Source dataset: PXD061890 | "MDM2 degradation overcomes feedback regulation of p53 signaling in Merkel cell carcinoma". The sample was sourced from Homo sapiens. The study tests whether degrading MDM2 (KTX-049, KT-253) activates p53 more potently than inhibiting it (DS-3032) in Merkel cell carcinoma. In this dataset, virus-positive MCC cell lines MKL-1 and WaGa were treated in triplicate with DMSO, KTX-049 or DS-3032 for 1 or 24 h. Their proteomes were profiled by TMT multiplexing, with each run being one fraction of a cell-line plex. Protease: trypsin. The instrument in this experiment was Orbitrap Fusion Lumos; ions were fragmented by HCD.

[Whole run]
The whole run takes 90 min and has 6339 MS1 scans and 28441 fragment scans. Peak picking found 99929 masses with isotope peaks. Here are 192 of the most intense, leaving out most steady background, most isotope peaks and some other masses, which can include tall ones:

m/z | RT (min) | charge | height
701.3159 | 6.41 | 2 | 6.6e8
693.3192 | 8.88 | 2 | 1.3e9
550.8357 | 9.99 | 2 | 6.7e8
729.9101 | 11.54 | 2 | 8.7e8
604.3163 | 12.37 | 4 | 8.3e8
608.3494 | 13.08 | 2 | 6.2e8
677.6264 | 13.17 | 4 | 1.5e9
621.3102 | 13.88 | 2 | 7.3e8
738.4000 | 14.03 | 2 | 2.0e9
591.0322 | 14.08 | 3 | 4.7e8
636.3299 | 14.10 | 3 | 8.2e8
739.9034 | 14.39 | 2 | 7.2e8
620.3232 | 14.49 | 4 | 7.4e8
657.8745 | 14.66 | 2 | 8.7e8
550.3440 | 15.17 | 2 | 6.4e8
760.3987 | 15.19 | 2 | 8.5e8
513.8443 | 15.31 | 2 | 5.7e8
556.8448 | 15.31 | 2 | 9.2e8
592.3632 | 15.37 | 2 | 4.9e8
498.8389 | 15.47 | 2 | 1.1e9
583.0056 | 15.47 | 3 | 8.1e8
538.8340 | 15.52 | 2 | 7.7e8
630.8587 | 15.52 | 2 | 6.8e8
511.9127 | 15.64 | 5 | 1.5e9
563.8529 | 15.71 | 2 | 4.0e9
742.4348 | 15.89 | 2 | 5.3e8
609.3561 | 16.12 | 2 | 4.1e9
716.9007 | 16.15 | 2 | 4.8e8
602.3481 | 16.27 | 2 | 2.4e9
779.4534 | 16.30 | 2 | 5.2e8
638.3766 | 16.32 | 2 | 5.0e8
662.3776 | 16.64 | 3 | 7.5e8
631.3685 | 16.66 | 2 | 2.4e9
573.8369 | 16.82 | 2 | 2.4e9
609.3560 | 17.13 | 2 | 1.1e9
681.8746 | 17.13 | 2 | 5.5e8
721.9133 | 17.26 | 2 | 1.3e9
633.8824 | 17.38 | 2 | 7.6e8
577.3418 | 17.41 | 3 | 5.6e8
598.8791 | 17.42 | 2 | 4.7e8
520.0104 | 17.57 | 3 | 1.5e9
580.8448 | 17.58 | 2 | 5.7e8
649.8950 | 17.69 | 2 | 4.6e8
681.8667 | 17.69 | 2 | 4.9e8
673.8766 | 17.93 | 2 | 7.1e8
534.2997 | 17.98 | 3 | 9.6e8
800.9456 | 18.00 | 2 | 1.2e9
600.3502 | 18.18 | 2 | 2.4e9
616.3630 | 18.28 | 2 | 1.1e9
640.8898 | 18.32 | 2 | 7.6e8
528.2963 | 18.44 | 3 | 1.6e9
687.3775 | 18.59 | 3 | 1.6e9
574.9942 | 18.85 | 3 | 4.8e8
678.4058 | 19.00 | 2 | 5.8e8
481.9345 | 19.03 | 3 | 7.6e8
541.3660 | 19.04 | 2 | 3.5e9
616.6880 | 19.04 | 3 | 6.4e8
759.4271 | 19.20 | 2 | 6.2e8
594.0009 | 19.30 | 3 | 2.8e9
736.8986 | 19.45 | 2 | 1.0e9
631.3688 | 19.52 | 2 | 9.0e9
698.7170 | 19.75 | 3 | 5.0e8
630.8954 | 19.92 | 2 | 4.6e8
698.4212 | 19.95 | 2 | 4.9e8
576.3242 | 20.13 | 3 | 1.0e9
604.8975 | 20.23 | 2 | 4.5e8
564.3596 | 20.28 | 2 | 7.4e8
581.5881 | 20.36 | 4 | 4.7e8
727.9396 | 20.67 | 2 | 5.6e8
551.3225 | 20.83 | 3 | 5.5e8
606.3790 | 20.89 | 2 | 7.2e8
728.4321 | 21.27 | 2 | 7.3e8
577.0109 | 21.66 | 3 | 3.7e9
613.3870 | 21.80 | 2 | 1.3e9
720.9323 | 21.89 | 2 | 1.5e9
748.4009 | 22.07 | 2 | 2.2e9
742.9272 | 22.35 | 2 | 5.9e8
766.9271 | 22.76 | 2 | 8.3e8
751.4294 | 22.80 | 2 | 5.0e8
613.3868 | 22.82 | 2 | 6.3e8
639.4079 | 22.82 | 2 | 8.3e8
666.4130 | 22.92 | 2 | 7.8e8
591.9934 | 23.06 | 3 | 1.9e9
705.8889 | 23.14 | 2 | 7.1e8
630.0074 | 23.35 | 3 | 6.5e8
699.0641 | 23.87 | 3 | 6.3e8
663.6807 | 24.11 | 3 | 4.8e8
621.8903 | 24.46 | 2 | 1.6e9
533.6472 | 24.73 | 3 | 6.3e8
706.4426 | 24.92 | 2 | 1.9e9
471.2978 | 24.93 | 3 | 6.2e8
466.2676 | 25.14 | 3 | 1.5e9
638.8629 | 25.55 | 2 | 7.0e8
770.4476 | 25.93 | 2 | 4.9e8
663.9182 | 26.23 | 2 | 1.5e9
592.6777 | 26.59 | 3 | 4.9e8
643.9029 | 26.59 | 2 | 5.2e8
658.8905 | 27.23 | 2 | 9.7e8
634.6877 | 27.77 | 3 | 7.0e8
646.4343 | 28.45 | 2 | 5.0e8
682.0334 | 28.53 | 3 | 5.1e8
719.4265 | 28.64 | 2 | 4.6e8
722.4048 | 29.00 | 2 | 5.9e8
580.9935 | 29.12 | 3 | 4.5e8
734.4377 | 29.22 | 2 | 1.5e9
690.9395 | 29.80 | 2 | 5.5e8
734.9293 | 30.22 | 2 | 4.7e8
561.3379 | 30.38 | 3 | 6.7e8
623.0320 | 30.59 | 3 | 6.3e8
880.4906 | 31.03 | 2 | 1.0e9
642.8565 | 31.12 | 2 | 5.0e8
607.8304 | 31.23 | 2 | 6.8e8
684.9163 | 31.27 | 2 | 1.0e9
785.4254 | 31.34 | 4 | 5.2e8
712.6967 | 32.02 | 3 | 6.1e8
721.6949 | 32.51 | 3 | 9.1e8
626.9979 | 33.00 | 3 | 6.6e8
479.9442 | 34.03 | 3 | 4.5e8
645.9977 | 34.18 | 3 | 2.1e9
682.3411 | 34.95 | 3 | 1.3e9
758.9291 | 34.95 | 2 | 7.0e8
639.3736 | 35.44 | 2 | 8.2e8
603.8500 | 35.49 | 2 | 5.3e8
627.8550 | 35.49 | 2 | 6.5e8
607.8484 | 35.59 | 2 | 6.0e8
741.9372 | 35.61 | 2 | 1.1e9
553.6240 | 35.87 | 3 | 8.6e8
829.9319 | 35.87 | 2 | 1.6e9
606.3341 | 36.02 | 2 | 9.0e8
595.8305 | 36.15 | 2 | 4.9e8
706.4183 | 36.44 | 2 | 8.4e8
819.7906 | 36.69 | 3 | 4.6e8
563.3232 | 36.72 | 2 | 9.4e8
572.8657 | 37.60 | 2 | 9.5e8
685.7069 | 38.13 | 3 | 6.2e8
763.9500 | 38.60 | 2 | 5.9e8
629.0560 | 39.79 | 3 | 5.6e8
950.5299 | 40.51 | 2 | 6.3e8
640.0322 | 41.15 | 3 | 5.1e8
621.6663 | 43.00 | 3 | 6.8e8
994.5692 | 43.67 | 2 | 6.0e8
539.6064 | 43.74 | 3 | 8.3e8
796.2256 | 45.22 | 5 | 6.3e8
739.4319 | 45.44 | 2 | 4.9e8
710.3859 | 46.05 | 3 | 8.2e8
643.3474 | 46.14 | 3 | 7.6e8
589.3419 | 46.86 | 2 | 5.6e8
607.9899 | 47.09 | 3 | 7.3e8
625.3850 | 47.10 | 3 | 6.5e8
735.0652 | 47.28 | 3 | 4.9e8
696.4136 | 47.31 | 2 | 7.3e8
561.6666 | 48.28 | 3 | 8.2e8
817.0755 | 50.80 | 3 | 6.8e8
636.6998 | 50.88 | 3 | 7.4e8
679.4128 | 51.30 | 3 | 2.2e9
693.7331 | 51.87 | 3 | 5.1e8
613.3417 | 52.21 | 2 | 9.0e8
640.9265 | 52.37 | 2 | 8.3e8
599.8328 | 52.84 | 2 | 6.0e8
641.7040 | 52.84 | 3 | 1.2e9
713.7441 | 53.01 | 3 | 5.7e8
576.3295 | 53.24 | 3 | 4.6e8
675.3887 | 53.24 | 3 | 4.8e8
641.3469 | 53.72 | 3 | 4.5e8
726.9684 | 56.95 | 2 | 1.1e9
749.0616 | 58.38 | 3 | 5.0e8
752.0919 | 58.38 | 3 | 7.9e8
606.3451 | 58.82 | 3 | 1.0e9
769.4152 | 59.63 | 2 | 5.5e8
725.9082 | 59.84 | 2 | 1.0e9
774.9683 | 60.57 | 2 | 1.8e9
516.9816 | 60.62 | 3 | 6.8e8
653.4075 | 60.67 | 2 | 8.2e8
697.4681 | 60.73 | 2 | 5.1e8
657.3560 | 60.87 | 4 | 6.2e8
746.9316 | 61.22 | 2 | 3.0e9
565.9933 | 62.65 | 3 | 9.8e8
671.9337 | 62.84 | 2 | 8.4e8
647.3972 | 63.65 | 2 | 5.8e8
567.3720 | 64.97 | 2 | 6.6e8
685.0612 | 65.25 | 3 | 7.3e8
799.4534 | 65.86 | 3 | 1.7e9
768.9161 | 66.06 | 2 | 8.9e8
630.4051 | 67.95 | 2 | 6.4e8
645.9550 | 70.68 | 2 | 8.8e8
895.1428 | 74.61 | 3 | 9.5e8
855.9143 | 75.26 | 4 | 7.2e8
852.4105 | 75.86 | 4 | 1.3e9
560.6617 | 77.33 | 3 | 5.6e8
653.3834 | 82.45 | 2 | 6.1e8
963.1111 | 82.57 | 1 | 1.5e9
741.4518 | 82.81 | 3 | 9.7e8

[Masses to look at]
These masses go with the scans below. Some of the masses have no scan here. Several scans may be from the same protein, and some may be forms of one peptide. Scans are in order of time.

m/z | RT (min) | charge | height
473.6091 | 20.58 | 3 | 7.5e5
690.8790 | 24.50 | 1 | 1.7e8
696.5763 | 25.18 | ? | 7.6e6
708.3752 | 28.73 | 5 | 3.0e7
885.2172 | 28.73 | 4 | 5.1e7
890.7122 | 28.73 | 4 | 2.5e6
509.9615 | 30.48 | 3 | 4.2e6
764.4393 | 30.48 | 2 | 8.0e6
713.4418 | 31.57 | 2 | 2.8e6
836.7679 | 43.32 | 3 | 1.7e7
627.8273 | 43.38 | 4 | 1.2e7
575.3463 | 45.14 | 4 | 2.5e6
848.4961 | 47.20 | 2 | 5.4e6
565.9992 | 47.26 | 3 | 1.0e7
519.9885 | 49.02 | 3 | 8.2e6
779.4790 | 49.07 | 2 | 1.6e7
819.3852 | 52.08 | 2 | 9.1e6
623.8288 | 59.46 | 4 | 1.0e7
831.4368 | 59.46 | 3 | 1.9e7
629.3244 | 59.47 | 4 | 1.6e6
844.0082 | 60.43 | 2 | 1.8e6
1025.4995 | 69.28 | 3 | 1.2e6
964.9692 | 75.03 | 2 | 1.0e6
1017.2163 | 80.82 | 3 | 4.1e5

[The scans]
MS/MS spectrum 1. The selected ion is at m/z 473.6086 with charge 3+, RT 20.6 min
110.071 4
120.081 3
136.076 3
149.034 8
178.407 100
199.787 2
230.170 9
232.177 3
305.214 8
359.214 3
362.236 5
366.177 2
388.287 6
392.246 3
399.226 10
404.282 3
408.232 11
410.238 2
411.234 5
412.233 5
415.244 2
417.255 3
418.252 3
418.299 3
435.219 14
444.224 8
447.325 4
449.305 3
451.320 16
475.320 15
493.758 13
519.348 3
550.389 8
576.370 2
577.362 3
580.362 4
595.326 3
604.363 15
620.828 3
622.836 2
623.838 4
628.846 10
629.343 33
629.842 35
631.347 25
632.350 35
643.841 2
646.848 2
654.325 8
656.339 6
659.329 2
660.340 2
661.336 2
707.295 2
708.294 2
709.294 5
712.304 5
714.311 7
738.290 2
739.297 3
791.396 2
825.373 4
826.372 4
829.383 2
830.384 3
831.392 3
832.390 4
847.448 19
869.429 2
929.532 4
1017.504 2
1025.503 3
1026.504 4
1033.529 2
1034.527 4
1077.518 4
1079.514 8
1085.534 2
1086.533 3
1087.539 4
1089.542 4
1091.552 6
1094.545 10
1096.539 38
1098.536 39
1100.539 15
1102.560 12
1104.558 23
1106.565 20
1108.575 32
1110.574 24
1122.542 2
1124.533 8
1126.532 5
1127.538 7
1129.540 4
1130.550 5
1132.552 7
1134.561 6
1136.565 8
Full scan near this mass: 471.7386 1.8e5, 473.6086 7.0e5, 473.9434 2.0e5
Identified fragments: no assignments
Call: none found

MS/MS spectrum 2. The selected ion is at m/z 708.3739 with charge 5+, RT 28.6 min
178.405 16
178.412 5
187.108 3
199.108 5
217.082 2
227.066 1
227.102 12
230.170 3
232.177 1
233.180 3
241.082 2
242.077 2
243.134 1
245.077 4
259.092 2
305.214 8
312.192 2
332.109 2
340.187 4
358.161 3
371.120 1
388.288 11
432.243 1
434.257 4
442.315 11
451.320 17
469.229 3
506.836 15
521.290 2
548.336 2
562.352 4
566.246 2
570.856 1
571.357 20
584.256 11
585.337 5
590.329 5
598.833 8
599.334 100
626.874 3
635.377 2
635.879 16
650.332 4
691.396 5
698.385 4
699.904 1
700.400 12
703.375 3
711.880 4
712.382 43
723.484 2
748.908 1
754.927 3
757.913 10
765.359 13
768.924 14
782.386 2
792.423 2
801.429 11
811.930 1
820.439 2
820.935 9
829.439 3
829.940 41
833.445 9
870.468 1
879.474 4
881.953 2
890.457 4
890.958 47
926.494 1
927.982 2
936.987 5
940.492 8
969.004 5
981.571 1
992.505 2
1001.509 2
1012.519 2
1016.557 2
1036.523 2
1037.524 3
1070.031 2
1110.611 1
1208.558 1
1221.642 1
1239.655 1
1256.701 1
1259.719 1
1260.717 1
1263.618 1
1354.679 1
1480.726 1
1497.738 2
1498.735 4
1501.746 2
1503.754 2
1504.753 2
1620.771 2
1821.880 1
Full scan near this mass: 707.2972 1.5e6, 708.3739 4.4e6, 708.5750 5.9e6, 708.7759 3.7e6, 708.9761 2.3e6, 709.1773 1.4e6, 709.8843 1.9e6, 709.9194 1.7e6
Identified fragments:
y1 +K(+304.21)	451.320
y2^2 +K(+304.21)	442.315
y3^2 +E	506.836
y4^2 +E	571.357
y5^2 +E	635.879
y6^2 +E	700.400
y7^2 +D	757.913
y8^2 +S	801.429
y9^2 +G	829.940
y10^2 +V	879.474
y11^2 +D	936.987
y12^2 +E	1001.509
b1 +(+304.21)-E	434.257
b2 +S	521.290
b3 +E	650.332
b4 +D	765.359
b5^2 +K(+304.21)	599.334
b7^2 +PE	712.382
b8^2 +I	768.924
b9^2 +E	833.445
b10^2 +D	890.958
b11^2 +V	940.492
b12^2 +G	969.004
b13^2 +S	1012.519
b14^2 +D	1070.031
y4-H2O^2	562.352
y5-H2O^2	626.874
y6-H2O^2	691.396
y7-H2O^2	748.908
y8-H2O^2	792.423
y9-H2O^2	820.935
y10-H2O^2	870.468
y11-H2O^2	927.982
y12-H2O^2	992.505
b5-H2O^2	590.329
b7-H2O^2	703.375
b10-H2O^2	881.953
PE-CO internal	199.108
SE internal	217.082
ED-H2O internal	227.066
PE internal	227.102
EE-H2O internal	241.082
EI internal	243.134
ED internal	245.077
EE internal	259.092
SED internal	332.109
PEI internal	340.187
IED internal	358.161
PEIE internal	469.229
DK(+304.21) internal	548.336
PEIED internal	584.256
EEEK(+304.21) internal	820.439
tag ion	305.214
Call: (+304.21)-ESEDK(+304.21)PEIEDVGSDEEEEK(+304.21)K(+304.21), probability 99%
Source protein: Heat shock protein HSP 90-alpha (HSP90AA1, P07900)

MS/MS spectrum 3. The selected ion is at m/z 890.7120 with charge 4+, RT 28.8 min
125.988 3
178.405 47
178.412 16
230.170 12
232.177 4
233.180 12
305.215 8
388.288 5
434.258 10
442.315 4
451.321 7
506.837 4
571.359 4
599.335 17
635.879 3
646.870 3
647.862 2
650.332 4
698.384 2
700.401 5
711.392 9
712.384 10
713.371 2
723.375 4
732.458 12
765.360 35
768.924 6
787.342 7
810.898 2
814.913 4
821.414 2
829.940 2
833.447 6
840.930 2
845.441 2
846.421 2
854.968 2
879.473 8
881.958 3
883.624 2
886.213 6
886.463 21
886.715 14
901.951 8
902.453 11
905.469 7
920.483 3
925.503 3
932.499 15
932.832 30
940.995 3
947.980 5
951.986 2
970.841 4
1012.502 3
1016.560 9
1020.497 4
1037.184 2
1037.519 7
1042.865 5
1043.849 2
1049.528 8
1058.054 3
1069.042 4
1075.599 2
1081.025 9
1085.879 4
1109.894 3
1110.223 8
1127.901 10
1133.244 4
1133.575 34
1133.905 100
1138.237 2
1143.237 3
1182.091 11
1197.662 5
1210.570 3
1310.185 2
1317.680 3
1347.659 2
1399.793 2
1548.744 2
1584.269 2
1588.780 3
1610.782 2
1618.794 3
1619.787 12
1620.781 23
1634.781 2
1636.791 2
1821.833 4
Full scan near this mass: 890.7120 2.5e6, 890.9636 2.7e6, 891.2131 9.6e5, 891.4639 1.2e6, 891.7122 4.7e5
Compared with scan 2, this peptide measures about 21.99 Da heavier. The peaks in common include that scan's y1, y2^2, y3^2, y4^2, y5^2, y6^2, y9^2 and y10^2. Moved by the same mass, divided by the ion's charge: scan 2's b10^2 to 901.951, b14^2 to 1081.025, y11^2 to 947.980, y12^2 to 1012.502.
Identified fragments:
y1 +K(+304.21)	451.321
y2 +K(+304.21)	883.624
y2^2	442.315
y3^2 +E	506.837
y4^2 +E	571.359
y5^2 +E	635.879
y6 +E	1399.793
y6^2	700.401
y9^2 +GSD	829.940
y10^2 +V	879.473
y11^2 +D(+21.98)	947.980
y12^2 +E	1012.502
y13^2 +I	1069.042
y14^2 +E	1133.575
y15^2 +P	1182.091
y16^3 +K(+304.21)	932.499
y17^3 +D	970.841
y19^3 +SE	1042.865
b1 +(+304.21)-E	434.258
b3 +SE	650.332
b4 +D	765.360
b5 +K(+304.21)	1197.662
b5^2	599.335
b6^2 +P	647.862
b7^2 +E	712.384
b8^2 +I	768.924
b9^2 +E	833.447
b10^2 +D(+21.98)	901.951
b14^2	1081.025
b19^3	1037.184
prec-H2O^4	886.213
prec-NH3^4	886.463
tag ion	305.215
prec-NH3^4 iso1	886.715
b10^2 iso1	902.453
y16^3 iso1	932.832
b19^3 iso1	1037.519
Call: (+304.21)-ESEDK(+304.21)PEIEDVGSDEEEEK(+304.21)K(+304.21) with a sodium ion in place of a proton (+21.982 Da) (unlocalised), probability 90%
Source protein: Heat shock protein HSP 90-alpha (HSP90AA1, P07900)

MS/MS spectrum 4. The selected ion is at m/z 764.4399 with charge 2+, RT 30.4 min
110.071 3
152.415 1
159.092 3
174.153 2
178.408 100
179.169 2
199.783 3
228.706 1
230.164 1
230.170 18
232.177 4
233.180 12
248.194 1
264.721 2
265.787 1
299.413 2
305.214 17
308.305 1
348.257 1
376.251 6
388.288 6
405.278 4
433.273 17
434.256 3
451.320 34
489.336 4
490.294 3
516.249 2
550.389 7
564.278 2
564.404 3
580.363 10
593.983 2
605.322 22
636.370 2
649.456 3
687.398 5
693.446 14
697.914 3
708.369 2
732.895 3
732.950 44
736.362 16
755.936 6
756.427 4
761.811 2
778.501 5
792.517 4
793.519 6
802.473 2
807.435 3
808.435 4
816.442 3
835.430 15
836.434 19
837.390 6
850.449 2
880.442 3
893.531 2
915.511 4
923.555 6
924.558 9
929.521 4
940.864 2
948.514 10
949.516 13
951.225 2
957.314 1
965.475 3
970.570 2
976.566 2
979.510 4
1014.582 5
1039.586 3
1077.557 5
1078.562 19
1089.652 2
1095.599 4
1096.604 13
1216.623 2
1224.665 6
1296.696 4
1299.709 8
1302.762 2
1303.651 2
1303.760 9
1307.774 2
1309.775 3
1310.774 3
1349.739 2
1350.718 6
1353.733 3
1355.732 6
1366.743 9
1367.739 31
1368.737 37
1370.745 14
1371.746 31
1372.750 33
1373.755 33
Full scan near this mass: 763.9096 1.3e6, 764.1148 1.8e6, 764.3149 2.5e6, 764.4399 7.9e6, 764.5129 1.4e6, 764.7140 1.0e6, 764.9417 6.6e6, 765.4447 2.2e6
Identified fragments:
y1 +K(+304.21)	451.320
y2 +E	580.363
y3 +L	693.446
y4 +V	792.517
y5 +M	923.555
y7 +GD	1095.599
b1 +(+304.21)-Q	433.273
b2 +G	490.294
b3 +D	605.322
b4 +M	736.362
b5 +V	835.430
b6 +L	948.514
b7 +E	1077.557
a1	405.278
a4	708.369
a5	807.435
tag ion	305.214
Call: (+304.21)-QGDMVLEK(+304.21), probability 99%
Source protein: Mitochondrial inner membrane m-AAA protease component AFG3L2 (AFG3L2, Q9Y4W6)

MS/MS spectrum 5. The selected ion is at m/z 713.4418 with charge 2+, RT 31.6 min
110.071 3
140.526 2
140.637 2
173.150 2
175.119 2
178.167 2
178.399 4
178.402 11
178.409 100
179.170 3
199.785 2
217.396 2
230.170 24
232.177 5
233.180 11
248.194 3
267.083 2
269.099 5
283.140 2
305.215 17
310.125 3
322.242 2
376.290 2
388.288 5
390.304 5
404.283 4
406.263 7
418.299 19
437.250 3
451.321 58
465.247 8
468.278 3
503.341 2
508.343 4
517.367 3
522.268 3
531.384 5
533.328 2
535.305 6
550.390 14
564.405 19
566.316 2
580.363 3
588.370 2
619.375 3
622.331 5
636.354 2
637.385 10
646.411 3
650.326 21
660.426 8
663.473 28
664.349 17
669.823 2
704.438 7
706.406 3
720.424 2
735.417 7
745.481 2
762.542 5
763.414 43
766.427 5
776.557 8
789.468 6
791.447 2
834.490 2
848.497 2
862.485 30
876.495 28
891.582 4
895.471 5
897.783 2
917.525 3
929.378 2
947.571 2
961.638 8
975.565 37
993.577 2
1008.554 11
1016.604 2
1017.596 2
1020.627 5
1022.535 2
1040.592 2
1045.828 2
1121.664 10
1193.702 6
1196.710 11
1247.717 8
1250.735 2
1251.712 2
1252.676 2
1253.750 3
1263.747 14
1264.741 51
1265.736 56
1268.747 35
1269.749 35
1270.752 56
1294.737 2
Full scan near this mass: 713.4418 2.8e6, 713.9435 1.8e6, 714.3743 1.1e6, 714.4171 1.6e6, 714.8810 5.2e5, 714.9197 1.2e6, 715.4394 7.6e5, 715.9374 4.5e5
Identified fragments:
y1 +K(+304.21)	451.321
y2 +L	564.405
y3 +V	663.473
y4 +V	762.542
y5 +E	891.582
y6 +E	1020.627
b1 +(+304.21)-T	406.263
b2 +E	535.305
b3 +E	664.349
b4 +V	763.414
b5 +V	862.485
b6 +L	975.565
a3	636.354
a4	735.417
a5	834.490
a6	947.571
prec-H2O^2	704.438
tag ion	305.215
Call: (+304.21)-TEEVVLK(+304.21), probability 90%
Source protein: MAX gene-associated protein (MGA, Q8IWI9) (or a close relative)

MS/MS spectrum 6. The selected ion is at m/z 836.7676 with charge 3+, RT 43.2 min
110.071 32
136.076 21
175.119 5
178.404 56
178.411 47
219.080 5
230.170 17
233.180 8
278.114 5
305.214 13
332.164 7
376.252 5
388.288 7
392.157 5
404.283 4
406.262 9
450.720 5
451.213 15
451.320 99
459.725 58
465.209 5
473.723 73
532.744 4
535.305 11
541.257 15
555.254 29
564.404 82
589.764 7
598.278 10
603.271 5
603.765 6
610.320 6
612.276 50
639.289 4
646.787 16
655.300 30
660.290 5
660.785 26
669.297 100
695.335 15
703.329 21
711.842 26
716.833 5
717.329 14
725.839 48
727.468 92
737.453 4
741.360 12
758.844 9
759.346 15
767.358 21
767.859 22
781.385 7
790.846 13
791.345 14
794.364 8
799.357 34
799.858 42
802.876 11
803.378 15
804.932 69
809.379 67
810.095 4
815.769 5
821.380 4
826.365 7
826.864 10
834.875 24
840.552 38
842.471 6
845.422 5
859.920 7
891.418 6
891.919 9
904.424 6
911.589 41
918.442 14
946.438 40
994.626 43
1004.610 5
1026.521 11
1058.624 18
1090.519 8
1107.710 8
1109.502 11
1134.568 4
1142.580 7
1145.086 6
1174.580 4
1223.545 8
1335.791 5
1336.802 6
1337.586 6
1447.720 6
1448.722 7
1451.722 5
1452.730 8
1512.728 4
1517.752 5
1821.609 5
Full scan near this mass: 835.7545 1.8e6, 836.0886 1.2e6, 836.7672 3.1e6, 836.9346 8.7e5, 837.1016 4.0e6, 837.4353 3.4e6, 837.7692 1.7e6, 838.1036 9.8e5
Identified fragments:
y1 +K(+304.21)	451.320
y2 +L	564.404
y3 +Y	727.468
y4 +L	840.552
y5 +A	911.589
y6 +M(+15.99)	1058.624
b1 +(+304.21)-T	406.262
b2 +E	535.305
b3 +C(+57.02)	695.335
b4 +N	809.379
b5 +H	946.438
b5^2	473.723
b6 +Y	1109.502
b6^2	555.254
b7 +N	1223.545
b7^2	612.276
b8 +N	1337.586
b8^2	669.297
b9^2 +I	725.839
b10^2 +M(+15.99)	799.357
b11^2 +A	834.875
b12^2 +L	891.418
y6-CH4SO	994.626
y7-CH4SO	1107.710
y9-CH4SO	1335.791
b5-NH3^2	465.209
b7-H2O^2	603.271
b7-NH3^2	603.765
b8-H2O^2	660.290
b8-NH3^2	660.785
b9-H2O^2	716.833
b9-NH3^2	717.329
b10-NH3^2	790.846
b11-NH3^2	826.365
a4	781.385
a5	918.442
M(+15.99)A internal	219.080
YN internal	278.114
IM(+15.99)A internal	332.164
YNN internal	392.157
Imm-H	110.071
Imm-Y	136.076
tag ion	305.214
b10-NH3^2 iso1	791.345
b10^2 iso1	799.858
b11-NH3^2 iso1	826.864
b12^2 iso1	891.919
y9-CH4SO iso1	1336.802
Call: (+304.21)-TEC(+57.02)NHYNNIM(+15.99)ALYLK(+304.21), probability 99%
Source protein: DNA damage-binding protein 1 (DDB1, Q16531)

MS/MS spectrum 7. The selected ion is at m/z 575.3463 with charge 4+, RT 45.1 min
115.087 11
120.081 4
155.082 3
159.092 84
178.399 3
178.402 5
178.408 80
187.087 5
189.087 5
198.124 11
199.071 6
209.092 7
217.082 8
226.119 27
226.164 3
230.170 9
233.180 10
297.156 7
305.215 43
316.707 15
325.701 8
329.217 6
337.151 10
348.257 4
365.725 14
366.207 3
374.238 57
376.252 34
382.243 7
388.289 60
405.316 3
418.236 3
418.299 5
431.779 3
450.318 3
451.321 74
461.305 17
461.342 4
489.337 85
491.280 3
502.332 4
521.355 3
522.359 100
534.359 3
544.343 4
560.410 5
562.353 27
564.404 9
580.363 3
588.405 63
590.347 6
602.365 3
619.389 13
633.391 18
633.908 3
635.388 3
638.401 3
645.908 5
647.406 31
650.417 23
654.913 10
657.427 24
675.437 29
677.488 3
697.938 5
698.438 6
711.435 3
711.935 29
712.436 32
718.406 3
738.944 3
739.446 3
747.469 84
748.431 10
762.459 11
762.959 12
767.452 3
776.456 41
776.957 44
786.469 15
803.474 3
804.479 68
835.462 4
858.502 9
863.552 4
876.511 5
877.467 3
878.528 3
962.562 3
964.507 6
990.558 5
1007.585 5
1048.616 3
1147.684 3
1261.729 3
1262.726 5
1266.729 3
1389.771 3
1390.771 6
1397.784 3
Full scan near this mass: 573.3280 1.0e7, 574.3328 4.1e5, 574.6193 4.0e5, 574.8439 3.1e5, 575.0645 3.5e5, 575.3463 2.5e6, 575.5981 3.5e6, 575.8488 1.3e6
Identified fragments:
y1 +K(+304.21)	451.321
y1^2	226.164
y2 +A	522.359
y3 +Q	650.417
y4 +P	747.469
y4^2	374.238
y5 +E	876.511
y6^2 +K(+304.21)	654.913
b1 +(+304.21)-A	376.252
b2 +L	489.337
b3 +V	588.405
b4 +S	675.437
b5 +E	804.479
b6 +W	990.558
b7^2 +K(+304.21)	711.935
b8^2 +E	776.456
y3-NH3	633.391
y4-NH3^2	365.725
y5-H2O	858.502
y6-H2O^2	645.908
y7-H2O^2	738.944
y8-H2O^2	803.474
b4-H2O	657.427
b5-H2O	786.469
b8-H2O^2	767.452
a1	348.257
a2	461.342
a3	560.410
a6	962.562
SE-CO internal	189.087
PQ-CO internal	198.124
SE-H2O internal	199.071
SE internal	217.082
PQ internal	226.119
PQA internal	297.156
K(+304.21)E-CO internal	534.359
K(+304.21)E-H2O internal	544.343
K(+304.21)E internal	562.353
WK(+304.21) internal	619.389
EWK(+304.21) internal	748.431
SEWK(+304.21) internal	835.462
Imm-W	159.092
tag ion	305.215
b7^2 iso1	712.436
y7-H2O^2 iso1	739.446
b8^2 iso1	776.957
Call: (+304.21)-ALVSEWK(+304.21)EPQAK(+304.21), probability 99%
Source protein: DNA damage-binding protein 1 (DDB1, Q16531)

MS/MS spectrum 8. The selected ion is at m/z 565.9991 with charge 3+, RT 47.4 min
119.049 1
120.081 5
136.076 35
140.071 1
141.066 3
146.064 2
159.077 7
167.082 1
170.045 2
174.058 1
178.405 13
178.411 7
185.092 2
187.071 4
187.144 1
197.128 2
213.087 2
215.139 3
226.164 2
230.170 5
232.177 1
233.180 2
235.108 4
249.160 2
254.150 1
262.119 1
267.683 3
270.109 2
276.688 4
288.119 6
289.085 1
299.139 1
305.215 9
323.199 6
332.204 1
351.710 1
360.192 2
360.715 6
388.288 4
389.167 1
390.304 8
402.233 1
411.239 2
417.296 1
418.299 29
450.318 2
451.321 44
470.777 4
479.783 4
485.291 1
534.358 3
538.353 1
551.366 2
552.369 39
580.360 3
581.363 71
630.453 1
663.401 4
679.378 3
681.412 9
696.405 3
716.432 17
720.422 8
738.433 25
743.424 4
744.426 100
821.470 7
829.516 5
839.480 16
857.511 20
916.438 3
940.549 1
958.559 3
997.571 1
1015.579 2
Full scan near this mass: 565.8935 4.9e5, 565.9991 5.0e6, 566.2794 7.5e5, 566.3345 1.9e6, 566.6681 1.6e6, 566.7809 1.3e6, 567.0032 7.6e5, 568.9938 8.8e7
Identified fragments:
y1 +K(+304.21)	451.321
y1^2	226.164
y2 +T	552.369
y2^2	276.688
y3 +E	681.412
y4 +G	738.433
y5 +T	839.480
b1 +(+304.21)-I	418.299
b2 +Y	581.363
b3 +Y	744.426
b4 +I	857.511
b5 +T	958.559
b6 +G	1015.579
y2-H2O	534.358
y2-H2O^2	267.683
y3-H2O	663.401
y3-H2O^2	332.204
y4-H2O	720.422
y4-H2O^2	360.715
y5-H2O	821.470
y5-H2O^2	411.239
b5-H2O	940.549
b6-H2O	997.571
a1	390.304
a3	716.432
a4	829.516
TG-H2O internal	141.066
TG internal	159.077
GE internal	187.071
IT-CO internal	187.144
IT-H2O internal	197.128
IT internal	215.139
TGE-H2O internal	270.109
TGE internal	288.119
TGET internal	389.167
Imm-Y	136.076
tag ion	305.215
Call: (+304.21)-IYYITGETK(+304.21), probability 99%
Source protein: Heat shock protein HSP 90-alpha (HSP90AA1, P07900) (or a close relative)

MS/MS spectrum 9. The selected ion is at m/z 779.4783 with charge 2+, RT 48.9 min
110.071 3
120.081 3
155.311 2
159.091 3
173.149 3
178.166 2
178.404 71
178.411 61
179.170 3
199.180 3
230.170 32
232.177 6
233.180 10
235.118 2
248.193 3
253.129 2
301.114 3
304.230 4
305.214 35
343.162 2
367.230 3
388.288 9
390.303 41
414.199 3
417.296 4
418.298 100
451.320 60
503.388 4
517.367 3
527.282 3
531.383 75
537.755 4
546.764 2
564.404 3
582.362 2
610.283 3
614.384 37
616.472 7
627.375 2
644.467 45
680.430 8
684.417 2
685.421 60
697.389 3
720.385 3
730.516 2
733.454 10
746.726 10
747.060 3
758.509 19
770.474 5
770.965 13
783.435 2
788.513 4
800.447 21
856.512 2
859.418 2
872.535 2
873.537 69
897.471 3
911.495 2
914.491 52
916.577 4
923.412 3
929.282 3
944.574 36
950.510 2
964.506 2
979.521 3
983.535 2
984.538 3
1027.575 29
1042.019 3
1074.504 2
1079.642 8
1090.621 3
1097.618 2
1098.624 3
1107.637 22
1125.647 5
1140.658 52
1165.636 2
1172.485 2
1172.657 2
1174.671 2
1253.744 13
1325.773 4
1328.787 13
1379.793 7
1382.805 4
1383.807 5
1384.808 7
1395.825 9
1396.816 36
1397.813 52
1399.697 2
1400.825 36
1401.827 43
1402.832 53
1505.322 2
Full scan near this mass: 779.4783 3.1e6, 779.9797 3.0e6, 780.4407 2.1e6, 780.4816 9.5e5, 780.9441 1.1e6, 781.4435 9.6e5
Identified fragments:
y1 +K(+304.21)	451.320
y2 +Y	614.384
y3 +A	685.421
y4 +D	800.447
y5 +N	914.491
y6 +I	1027.575
y7 +L	1140.658
b1 +(+304.21)-I	418.298
b2 +L	531.383
b3 +I	644.467
b4 +N	758.509
b5 +D	873.537
b6 +A	944.574
b7 +Y	1107.637
y5-NH3	897.471
b5-NH3	856.512
a1	390.303
a2	503.388
a3	616.472
a4	730.516
a6	916.577
a7	1079.642
prec-H2O^2	770.474
prec-NH3^2	770.965
NDA internal	301.114
IND internal	343.162
INDA internal	414.199
tag ion	305.214
Call: (+304.21)-ILINDAYK(+304.21), probability 99%
Source protein: Mitochondrial inner membrane m-AAA protease component AFG3L2 (AFG3L2, Q9Y4W6)

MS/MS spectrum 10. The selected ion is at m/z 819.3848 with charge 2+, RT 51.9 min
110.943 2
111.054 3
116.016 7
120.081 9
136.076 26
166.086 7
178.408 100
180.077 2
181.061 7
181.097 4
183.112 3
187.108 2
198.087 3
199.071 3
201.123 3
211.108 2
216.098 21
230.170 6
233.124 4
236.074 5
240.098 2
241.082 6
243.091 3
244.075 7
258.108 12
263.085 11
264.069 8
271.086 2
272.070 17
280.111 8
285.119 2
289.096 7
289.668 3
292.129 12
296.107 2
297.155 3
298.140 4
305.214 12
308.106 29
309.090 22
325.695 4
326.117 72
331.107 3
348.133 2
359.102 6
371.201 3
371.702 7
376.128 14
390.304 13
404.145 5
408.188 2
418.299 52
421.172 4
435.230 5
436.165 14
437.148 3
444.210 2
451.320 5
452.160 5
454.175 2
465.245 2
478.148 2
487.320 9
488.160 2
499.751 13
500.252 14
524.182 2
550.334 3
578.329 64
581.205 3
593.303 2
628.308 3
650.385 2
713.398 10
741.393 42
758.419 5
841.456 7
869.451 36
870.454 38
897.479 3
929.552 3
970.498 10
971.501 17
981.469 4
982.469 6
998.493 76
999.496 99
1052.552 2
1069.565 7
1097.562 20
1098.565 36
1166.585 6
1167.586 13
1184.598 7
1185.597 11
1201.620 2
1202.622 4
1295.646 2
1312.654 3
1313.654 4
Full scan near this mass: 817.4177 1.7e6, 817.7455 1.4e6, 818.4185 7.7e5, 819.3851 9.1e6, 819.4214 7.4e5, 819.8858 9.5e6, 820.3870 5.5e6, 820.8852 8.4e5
Identified fragments:
y1 +F	166.086
y2 +C(+57.02)	326.117
y3 +Q	454.175
b1 +(+304.21)-I	418.299
b2 +C(+57.02)	578.329
b3 +Y	741.393
b4 +Q	869.451
b5 +E	998.493
b6 +V	1097.562
b7 +S	1184.598
b8 +Q	1312.654
y2-H2O	308.106
y3-H2O	436.165
y3-NH3	437.148
y4-NH3	524.182
b5-NH3	981.469
b7-H2O	1166.585
a1	390.304
a2	550.334
a3	713.398
a4	841.456
a5	970.498
a6	1069.565
SQC(+57.02) internal	376.128
YQE internal	421.172
QEVS internal	444.210
C(+57.02)YQ internal	452.160
C(+57.02)YQE internal	581.205
Imm-F	120.081
Imm-Y	136.076
tag ion	305.214
b4 iso1	870.454
b8 iso1	1313.654
Call: (+304.21)-IC(+57.02)YQEVSQC(+57.02)F, probability 99%
Source protein: DNA damage-binding protein 1 (DDB1, Q16531)

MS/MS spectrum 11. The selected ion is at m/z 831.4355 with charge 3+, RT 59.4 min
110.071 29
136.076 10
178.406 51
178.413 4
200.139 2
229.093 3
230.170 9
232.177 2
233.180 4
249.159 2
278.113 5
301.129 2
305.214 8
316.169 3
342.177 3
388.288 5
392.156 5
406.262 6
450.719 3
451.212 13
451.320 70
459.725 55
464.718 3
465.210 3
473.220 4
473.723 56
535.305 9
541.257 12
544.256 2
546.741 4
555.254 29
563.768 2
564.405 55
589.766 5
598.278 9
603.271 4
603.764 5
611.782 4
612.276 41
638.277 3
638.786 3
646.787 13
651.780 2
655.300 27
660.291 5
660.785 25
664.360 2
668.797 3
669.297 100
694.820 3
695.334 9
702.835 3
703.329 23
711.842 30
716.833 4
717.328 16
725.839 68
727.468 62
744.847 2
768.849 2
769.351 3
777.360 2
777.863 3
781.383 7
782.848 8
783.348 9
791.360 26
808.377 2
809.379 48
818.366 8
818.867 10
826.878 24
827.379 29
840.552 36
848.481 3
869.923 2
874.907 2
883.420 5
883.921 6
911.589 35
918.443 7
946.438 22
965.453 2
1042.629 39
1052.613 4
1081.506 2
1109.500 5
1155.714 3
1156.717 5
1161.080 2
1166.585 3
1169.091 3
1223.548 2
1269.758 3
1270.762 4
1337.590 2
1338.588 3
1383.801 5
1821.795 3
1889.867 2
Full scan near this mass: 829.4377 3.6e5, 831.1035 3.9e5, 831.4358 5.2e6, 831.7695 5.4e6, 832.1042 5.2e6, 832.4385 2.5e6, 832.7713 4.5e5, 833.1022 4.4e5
Relative to scan 6, the neutral mass is about 16.00 Da lighter. Recurring here: that scan's b8, b8^2, b9^2, y1, y2, y3, y4 and y5. Shifted by that mass, divided by the ion's charge: that scan's b10^2 to 791.360, b11^2 to 826.878, b12^2 to 883.420, y6 to 1042.629.
Identified fragments:
y1 +K(+304.21)	451.320
y2 +L	564.405
y3 +Y	727.468
y4 +L	840.552
y5 +A	911.589
y6 +M	1042.629
y7 +I	1155.714
y8 +N	1269.758
y9 +N	1383.801
b1 +(+304.21)-T	406.262
b2 +E	535.305
b3 +C(+57.02)	695.334
b4 +N	809.379
b5 +H	946.438
b5^2	473.723
b6 +Y	1109.500
b6^2	555.254
b7 +N	1223.548
b7^2	612.276
b8 +N	1337.590
b8^2	669.297
b9^2 +I	725.839
b10^2 +M	791.360
b11^2 +A	826.878
b12^2 +L	883.420
b5-H2O^2	464.718
b5-NH3^2	465.210
b6-NH3^2	546.741
b7-H2O^2	603.271
b7-NH3^2	603.764
b8-H2O^2	660.291
b8-NH3^2	660.785
b9-H2O^2	716.833
b9-NH3^2	717.328
b10-NH3^2	782.848
b11-NH3^2	818.366
b12-NH3^2	874.907
a4	781.383
a5	918.443
a6	1081.506
NN internal	229.093
YN internal	278.113
HY internal	301.129
IMA internal	316.169
NNI internal	342.177
YNN internal	392.156
NNIM internal	473.220
Imm-H	110.071
Imm-Y	136.076
tag ion	305.214
b10-NH3^2 iso1	783.348
b11-NH3^2 iso1	818.867
b11^2 iso1	827.379
b12^2 iso1	883.921
y7 iso1	1156.717
y8 iso1	1270.762
b8 iso1	1338.588
Call: (+304.21)-TEC(+57.02)NHYNNIMALYLK(+304.21), probability 99%
Source protein: DNA damage-binding protein 1 (DDB1, Q16531)

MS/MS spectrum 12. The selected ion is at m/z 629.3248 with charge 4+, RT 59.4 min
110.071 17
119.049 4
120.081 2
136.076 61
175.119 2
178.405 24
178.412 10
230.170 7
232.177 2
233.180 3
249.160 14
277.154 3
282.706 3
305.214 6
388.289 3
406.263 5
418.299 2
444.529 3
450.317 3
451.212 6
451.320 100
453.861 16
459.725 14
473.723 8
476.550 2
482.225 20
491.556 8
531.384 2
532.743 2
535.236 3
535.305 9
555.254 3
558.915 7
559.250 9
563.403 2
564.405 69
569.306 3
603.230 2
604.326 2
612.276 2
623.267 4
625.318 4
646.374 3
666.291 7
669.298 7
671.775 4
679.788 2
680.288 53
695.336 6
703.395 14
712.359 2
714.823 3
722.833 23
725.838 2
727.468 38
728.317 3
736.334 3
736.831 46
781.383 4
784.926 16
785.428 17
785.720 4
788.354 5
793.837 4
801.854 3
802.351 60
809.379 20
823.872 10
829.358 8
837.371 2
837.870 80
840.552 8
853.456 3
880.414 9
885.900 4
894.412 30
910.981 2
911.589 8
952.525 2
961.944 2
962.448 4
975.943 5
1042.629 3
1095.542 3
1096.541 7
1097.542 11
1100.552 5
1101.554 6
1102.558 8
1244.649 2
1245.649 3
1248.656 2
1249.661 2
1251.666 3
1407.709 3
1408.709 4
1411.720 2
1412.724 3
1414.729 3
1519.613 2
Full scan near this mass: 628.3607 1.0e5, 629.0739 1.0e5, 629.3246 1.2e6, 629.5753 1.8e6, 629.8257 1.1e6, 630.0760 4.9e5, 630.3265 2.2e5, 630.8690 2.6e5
Identified fragments: no assignments
Call: unknown

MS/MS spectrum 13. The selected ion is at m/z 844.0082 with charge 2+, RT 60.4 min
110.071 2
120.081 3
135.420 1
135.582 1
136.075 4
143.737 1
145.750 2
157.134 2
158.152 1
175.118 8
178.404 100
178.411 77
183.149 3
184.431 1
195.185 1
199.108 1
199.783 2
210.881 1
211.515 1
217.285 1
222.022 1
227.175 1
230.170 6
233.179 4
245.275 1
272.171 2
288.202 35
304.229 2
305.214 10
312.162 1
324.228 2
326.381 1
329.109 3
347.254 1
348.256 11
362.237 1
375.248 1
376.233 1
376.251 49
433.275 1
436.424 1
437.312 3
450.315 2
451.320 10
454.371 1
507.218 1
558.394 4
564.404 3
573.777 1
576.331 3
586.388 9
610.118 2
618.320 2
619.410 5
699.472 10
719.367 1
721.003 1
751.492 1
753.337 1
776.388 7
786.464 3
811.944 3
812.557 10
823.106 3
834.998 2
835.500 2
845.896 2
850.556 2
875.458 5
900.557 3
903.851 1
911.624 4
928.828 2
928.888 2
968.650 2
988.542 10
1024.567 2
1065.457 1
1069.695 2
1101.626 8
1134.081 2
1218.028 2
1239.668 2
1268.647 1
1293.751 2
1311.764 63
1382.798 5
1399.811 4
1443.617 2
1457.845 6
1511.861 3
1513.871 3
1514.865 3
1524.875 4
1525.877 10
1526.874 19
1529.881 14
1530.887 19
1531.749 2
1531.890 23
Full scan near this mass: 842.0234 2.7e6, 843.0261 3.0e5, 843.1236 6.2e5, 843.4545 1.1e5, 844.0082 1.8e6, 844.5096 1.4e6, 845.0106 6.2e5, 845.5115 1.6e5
Identified fragments:
y1 +R	175.118
y2 +L	288.202
y5 +QSD	618.320
y6 +T	719.367
y7 +G	776.388
y8 +V	875.458
y9 +L	988.542
y10 +I	1101.626
y12 +PI	1311.764
b1 +(+304.21)-A	376.251
b3 +PI	586.388
b4 +I	699.472
b5 +L	812.557
b6 +V	911.624
b7 +G	968.650
b8 +T	1069.695
b11 +QSD	1399.811
y12-H2O	1293.751
a1	348.256
a3	558.394
prec-H2O^2	834.998
prec-NH3^2	835.500
PII internal	324.228
PIIL internal	437.312
tag ion	305.214
Call: (+304.21)-APIILVGTQSDLR, probability 99%
Source protein: Rho-related GTP-binding protein RhoU (RHOU, Q7L0Q8)

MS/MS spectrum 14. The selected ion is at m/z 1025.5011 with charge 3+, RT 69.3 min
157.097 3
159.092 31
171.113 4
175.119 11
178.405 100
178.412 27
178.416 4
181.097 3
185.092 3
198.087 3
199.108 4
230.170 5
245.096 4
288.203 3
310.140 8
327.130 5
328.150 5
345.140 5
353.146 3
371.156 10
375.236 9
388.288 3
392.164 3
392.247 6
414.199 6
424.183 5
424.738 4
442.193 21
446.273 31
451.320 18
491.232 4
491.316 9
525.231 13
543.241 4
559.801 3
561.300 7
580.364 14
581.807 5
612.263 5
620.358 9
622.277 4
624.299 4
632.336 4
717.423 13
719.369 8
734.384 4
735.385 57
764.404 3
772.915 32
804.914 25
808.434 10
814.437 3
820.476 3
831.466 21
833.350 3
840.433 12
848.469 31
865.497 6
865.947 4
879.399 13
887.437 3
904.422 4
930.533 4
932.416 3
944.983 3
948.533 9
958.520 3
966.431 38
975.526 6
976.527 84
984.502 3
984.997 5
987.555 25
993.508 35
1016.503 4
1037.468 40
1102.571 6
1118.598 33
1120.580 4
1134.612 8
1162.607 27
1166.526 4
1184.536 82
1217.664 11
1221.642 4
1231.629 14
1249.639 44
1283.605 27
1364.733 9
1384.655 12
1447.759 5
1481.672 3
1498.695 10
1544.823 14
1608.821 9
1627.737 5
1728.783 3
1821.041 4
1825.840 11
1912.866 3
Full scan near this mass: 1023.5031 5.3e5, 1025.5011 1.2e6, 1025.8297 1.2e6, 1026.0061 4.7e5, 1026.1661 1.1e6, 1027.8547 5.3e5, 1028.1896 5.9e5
Identified fragments:
y1 +R	175.119
y2 +I	288.203
y3 +S	375.236
y4 +A	446.273
y5 +D	561.300
y6 +A	632.336
y7 +S	719.369
y8 +C(+57.02)	879.399
y9 +S	966.431
y10 +A	1037.468
y11 +F	1184.536
y12 +V	1283.605
y13 +T	1384.655
y14 +N	1498.695
y15 +E	1627.737
y16 +T	1728.783
y17 +P	1825.840
y18 +S	1912.866
b1 +(+304.21)-S	392.247
b2 +V	491.316
b3 +E	620.358
b4 +D	735.385
b5 +L	848.469
b6 +Q	976.527
b7 +W	1162.607
b8 +S	1249.639
y11-H2O	1166.526
y14-NH3	1481.672
y17-H2O^2	904.422
b6-H2O	958.520
b8-H2O	1231.629
a5	820.476
a6	948.533
a7	1134.612
a8	1221.642
SP-CO internal	157.097
PT-CO internal	171.113
PT-H2O internal	181.097
SP internal	185.092
PT internal	199.108
PTE-H2O internal	310.140
TEN-H2O internal	327.130
PTE internal	328.150
TEN internal	345.140
PTEN internal	442.193
PTENT internal	543.241
Imm-W	159.092
Call: (+304.21)-SVEDLQWSPTENTVFASC(+57.02)SADASIR, probability 90%
Source protein: Glutamate-rich WD repeat-containing protein 1 (GRWD1, Q9BQ67)

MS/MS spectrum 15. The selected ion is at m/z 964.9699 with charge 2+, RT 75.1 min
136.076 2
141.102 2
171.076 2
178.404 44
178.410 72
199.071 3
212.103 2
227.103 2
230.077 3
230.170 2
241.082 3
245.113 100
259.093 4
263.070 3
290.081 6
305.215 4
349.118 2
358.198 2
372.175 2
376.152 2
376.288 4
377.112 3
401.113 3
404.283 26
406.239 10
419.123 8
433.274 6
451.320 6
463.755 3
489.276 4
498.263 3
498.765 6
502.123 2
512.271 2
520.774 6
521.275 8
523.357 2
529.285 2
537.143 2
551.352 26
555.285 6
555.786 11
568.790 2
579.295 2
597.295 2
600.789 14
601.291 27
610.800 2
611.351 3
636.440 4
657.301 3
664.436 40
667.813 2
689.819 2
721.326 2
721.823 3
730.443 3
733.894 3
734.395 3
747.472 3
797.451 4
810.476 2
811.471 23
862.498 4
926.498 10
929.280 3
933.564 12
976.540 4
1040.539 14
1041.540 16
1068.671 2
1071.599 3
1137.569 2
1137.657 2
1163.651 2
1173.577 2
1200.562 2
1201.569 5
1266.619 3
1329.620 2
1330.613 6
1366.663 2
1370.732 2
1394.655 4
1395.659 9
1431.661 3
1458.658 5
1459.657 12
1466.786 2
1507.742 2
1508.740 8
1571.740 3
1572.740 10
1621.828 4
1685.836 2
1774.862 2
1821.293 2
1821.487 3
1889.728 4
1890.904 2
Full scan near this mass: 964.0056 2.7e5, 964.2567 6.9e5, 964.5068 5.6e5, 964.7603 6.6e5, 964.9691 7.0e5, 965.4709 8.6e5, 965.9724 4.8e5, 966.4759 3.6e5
Identified fragments:
y2 +PE	245.113
y3 +I	358.198
b1 +(+304.21)-V	404.283
b2 +F	551.352
b3 +I	664.436
b4 +M(+15.99)	811.471
b5 +D	926.498
b6 +N	1040.539
b7 +C(+57.02)	1200.562
b8 +E	1329.620
b9 +E	1458.658
b10 +L	1571.740
y2-H2O	227.103
b4-CH4SO	747.472
b5-CH4SO	862.498
b6-CH4SO	976.540
b9-CH4SO	1394.655
b10-CH4SO	1507.742
a1	376.288
a2	523.357
a3	636.440
EEL internal	372.175
IM(+15.99)D internal	376.152
M(+15.99)DN internal	377.112
C(+57.02)EE-H2O internal	401.113
C(+57.02)EE internal	419.123
M(+15.99)DNC(+57.02) internal	537.143
tag ion	305.215
b6 iso1	1041.540
Call: (+304.21)-VFIM(+15.99)DNC(+57.02)EELIPE, probability 99%
Source protein: Heat shock protein HSP 90-alpha (HSP90AA1, P07900)

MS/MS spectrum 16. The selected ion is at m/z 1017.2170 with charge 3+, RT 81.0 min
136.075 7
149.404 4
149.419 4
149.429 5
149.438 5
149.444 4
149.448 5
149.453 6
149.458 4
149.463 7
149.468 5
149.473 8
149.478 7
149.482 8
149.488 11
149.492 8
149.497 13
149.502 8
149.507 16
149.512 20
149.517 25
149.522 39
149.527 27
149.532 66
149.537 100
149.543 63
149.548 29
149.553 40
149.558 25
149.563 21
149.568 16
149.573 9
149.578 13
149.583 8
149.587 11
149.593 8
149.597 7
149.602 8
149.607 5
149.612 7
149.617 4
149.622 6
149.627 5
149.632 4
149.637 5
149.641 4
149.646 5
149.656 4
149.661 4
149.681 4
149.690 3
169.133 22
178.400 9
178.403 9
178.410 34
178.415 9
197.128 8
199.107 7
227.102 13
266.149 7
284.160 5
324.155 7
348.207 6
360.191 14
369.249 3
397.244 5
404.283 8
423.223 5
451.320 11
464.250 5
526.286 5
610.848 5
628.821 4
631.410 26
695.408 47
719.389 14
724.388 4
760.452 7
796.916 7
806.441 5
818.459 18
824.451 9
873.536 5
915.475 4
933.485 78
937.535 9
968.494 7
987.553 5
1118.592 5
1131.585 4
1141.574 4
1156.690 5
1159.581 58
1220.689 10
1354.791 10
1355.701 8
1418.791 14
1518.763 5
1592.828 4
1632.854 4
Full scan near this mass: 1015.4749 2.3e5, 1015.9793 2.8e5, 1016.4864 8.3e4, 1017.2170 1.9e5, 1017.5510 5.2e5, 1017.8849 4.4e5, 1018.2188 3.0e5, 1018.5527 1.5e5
Identified fragments:
y1 +K(+304.21)	451.320
y3 +PM(+15.99)	695.408
y3^2	348.207
y4 +E	824.451
y5 +I	937.535
y8 +PSV	1220.689
y8^2	610.848
y10 +PT	1418.791
b1 +(+304.21)-V	404.283
b4 +EGE	719.389
b5 +V	818.459
b6 +D	933.485
b8 +PE	1159.581
b10 +PV	1355.701
b11 +Y	1518.763
y3-CH4SO	631.410
y4-CH4SO	760.452
y4-H2O	806.441
y5-CH4SO	873.536
y8-CH4SO	1156.690
y10-CH4SO	1354.791
b6-H2O	915.475
b8-H2O	1141.574
a8	1131.585
PSV-H2O internal	266.149
PSV internal	284.160
PEP internal	324.155
PVY internal	360.191
PSVI internal	397.244
PEPV internal	423.223
PSVIE internal	526.286
Imm-Y	136.075
Call: (+304.21)-VEGEVDPEPVYIPTPSVIEPM(+15.99)K(+304.21), probability 98%
Source protein: MAX gene-associated protein (MGA, Q8IWI9)

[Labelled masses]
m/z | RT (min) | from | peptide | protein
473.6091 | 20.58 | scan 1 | unassigned | -
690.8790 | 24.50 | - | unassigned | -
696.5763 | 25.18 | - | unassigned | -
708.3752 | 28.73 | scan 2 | (+304.21)-ESEDK(+304.21)PEIEDVGSDEEEEK(+304.21)K(+304.21) | HSP90AA1
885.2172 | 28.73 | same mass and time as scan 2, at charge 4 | (+304.21)-ESEDK(+304.21)PEIEDVGSDEEEEK(+304.21)K(+304.21) | HSP90AA1
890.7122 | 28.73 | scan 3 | (+304.21)-ESEDK(+304.21)PEIEDVGSDEEEEK(+304.21)K(+304.21), carrying a sodium ion in place of a proton (+21.982 Da) at an undetermined site | HSP90AA1
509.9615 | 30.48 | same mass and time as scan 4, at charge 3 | (+304.21)-QGDMVLEK(+304.21) | AFG3L2
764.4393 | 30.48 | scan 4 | (+304.21)-QGDMVLEK(+304.21) | AFG3L2
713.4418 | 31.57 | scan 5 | (+304.21)-TEEVVLK(+304.21) | MGA (or a close relative)
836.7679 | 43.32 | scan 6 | (+304.21)-TEC(+57.02)NHYNNIM(+15.99)ALYLK(+304.21) | DDB1
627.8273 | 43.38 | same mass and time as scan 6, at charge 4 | (+304.21)-TEC(+57.02)NHYNNIM(+15.99)ALYLK(+304.21) | DDB1
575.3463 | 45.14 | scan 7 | (+304.21)-ALVSEWK(+304.21)EPQAK(+304.21) | DDB1
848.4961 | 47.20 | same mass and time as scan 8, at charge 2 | (+304.21)-IYYITGETK(+304.21) | HSP90AA1 (or a close relative)
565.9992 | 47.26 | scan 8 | (+304.21)-IYYITGETK(+304.21) | HSP90AA1 (or a close relative)
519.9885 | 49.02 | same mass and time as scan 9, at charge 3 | (+304.21)-ILINDAYK(+304.21) | AFG3L2
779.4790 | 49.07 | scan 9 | (+304.21)-ILINDAYK(+304.21) | AFG3L2
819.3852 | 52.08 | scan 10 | (+304.21)-IC(+57.02)YQEVSQC(+57.02)F | DDB1
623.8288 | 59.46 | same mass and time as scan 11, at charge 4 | (+304.21)-TEC(+57.02)NHYNNIMALYLK(+304.21) | DDB1
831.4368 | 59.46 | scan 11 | (+304.21)-TEC(+57.02)NHYNNIMALYLK(+304.21) | DDB1
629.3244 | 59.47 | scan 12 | unassigned | -
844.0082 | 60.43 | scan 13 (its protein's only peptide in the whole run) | (+304.21)-APIILVGTQSDLR | RHOU (rests on one peptide)
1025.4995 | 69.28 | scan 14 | (+304.21)-SVEDLQWSPTENTVFASC(+57.02)SADASIR | GRWD1
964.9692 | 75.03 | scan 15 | (+304.21)-VFIM(+15.99)DNC(+57.02)EELIPE | HSP90AA1
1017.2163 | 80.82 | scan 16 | (+304.21)-VEGEVDPEPVYIPTPSVIEPM(+15.99)K(+304.21) | MGA

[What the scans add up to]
- Scans 2, 3, 8 and 15: 3 peptides of Heat shock protein HSP 90-alpha (HSP90AA1, P07900). These scans cover residues 251-270, 368-380 and 491-499 of its 732 residues. 1 of the peptides could also come from a close relative.
- Scans 4 and 9: 2 peptides of Mitochondrial inner membrane m-AAA protease component AFG3L2 (AFG3L2, Q9Y4W6). These scans cover residues 680-687 and 703-710 of its 797 residues.
- Scans 5 and 16: 2 peptides of MAX gene-associated protein (MGA, Q8IWI9). These scans cover residues 1163-1184 and 2506-2512 of its 3065 residues. 1 of the peptides could also come from a close relative.
- Scans 6, 7, 10 and 11: 3 peptides of DNA damage-binding protein 1 (DDB1, Q16531). These scans cover residues 485-496, 724-733 and 901-915 of its 1140 residues.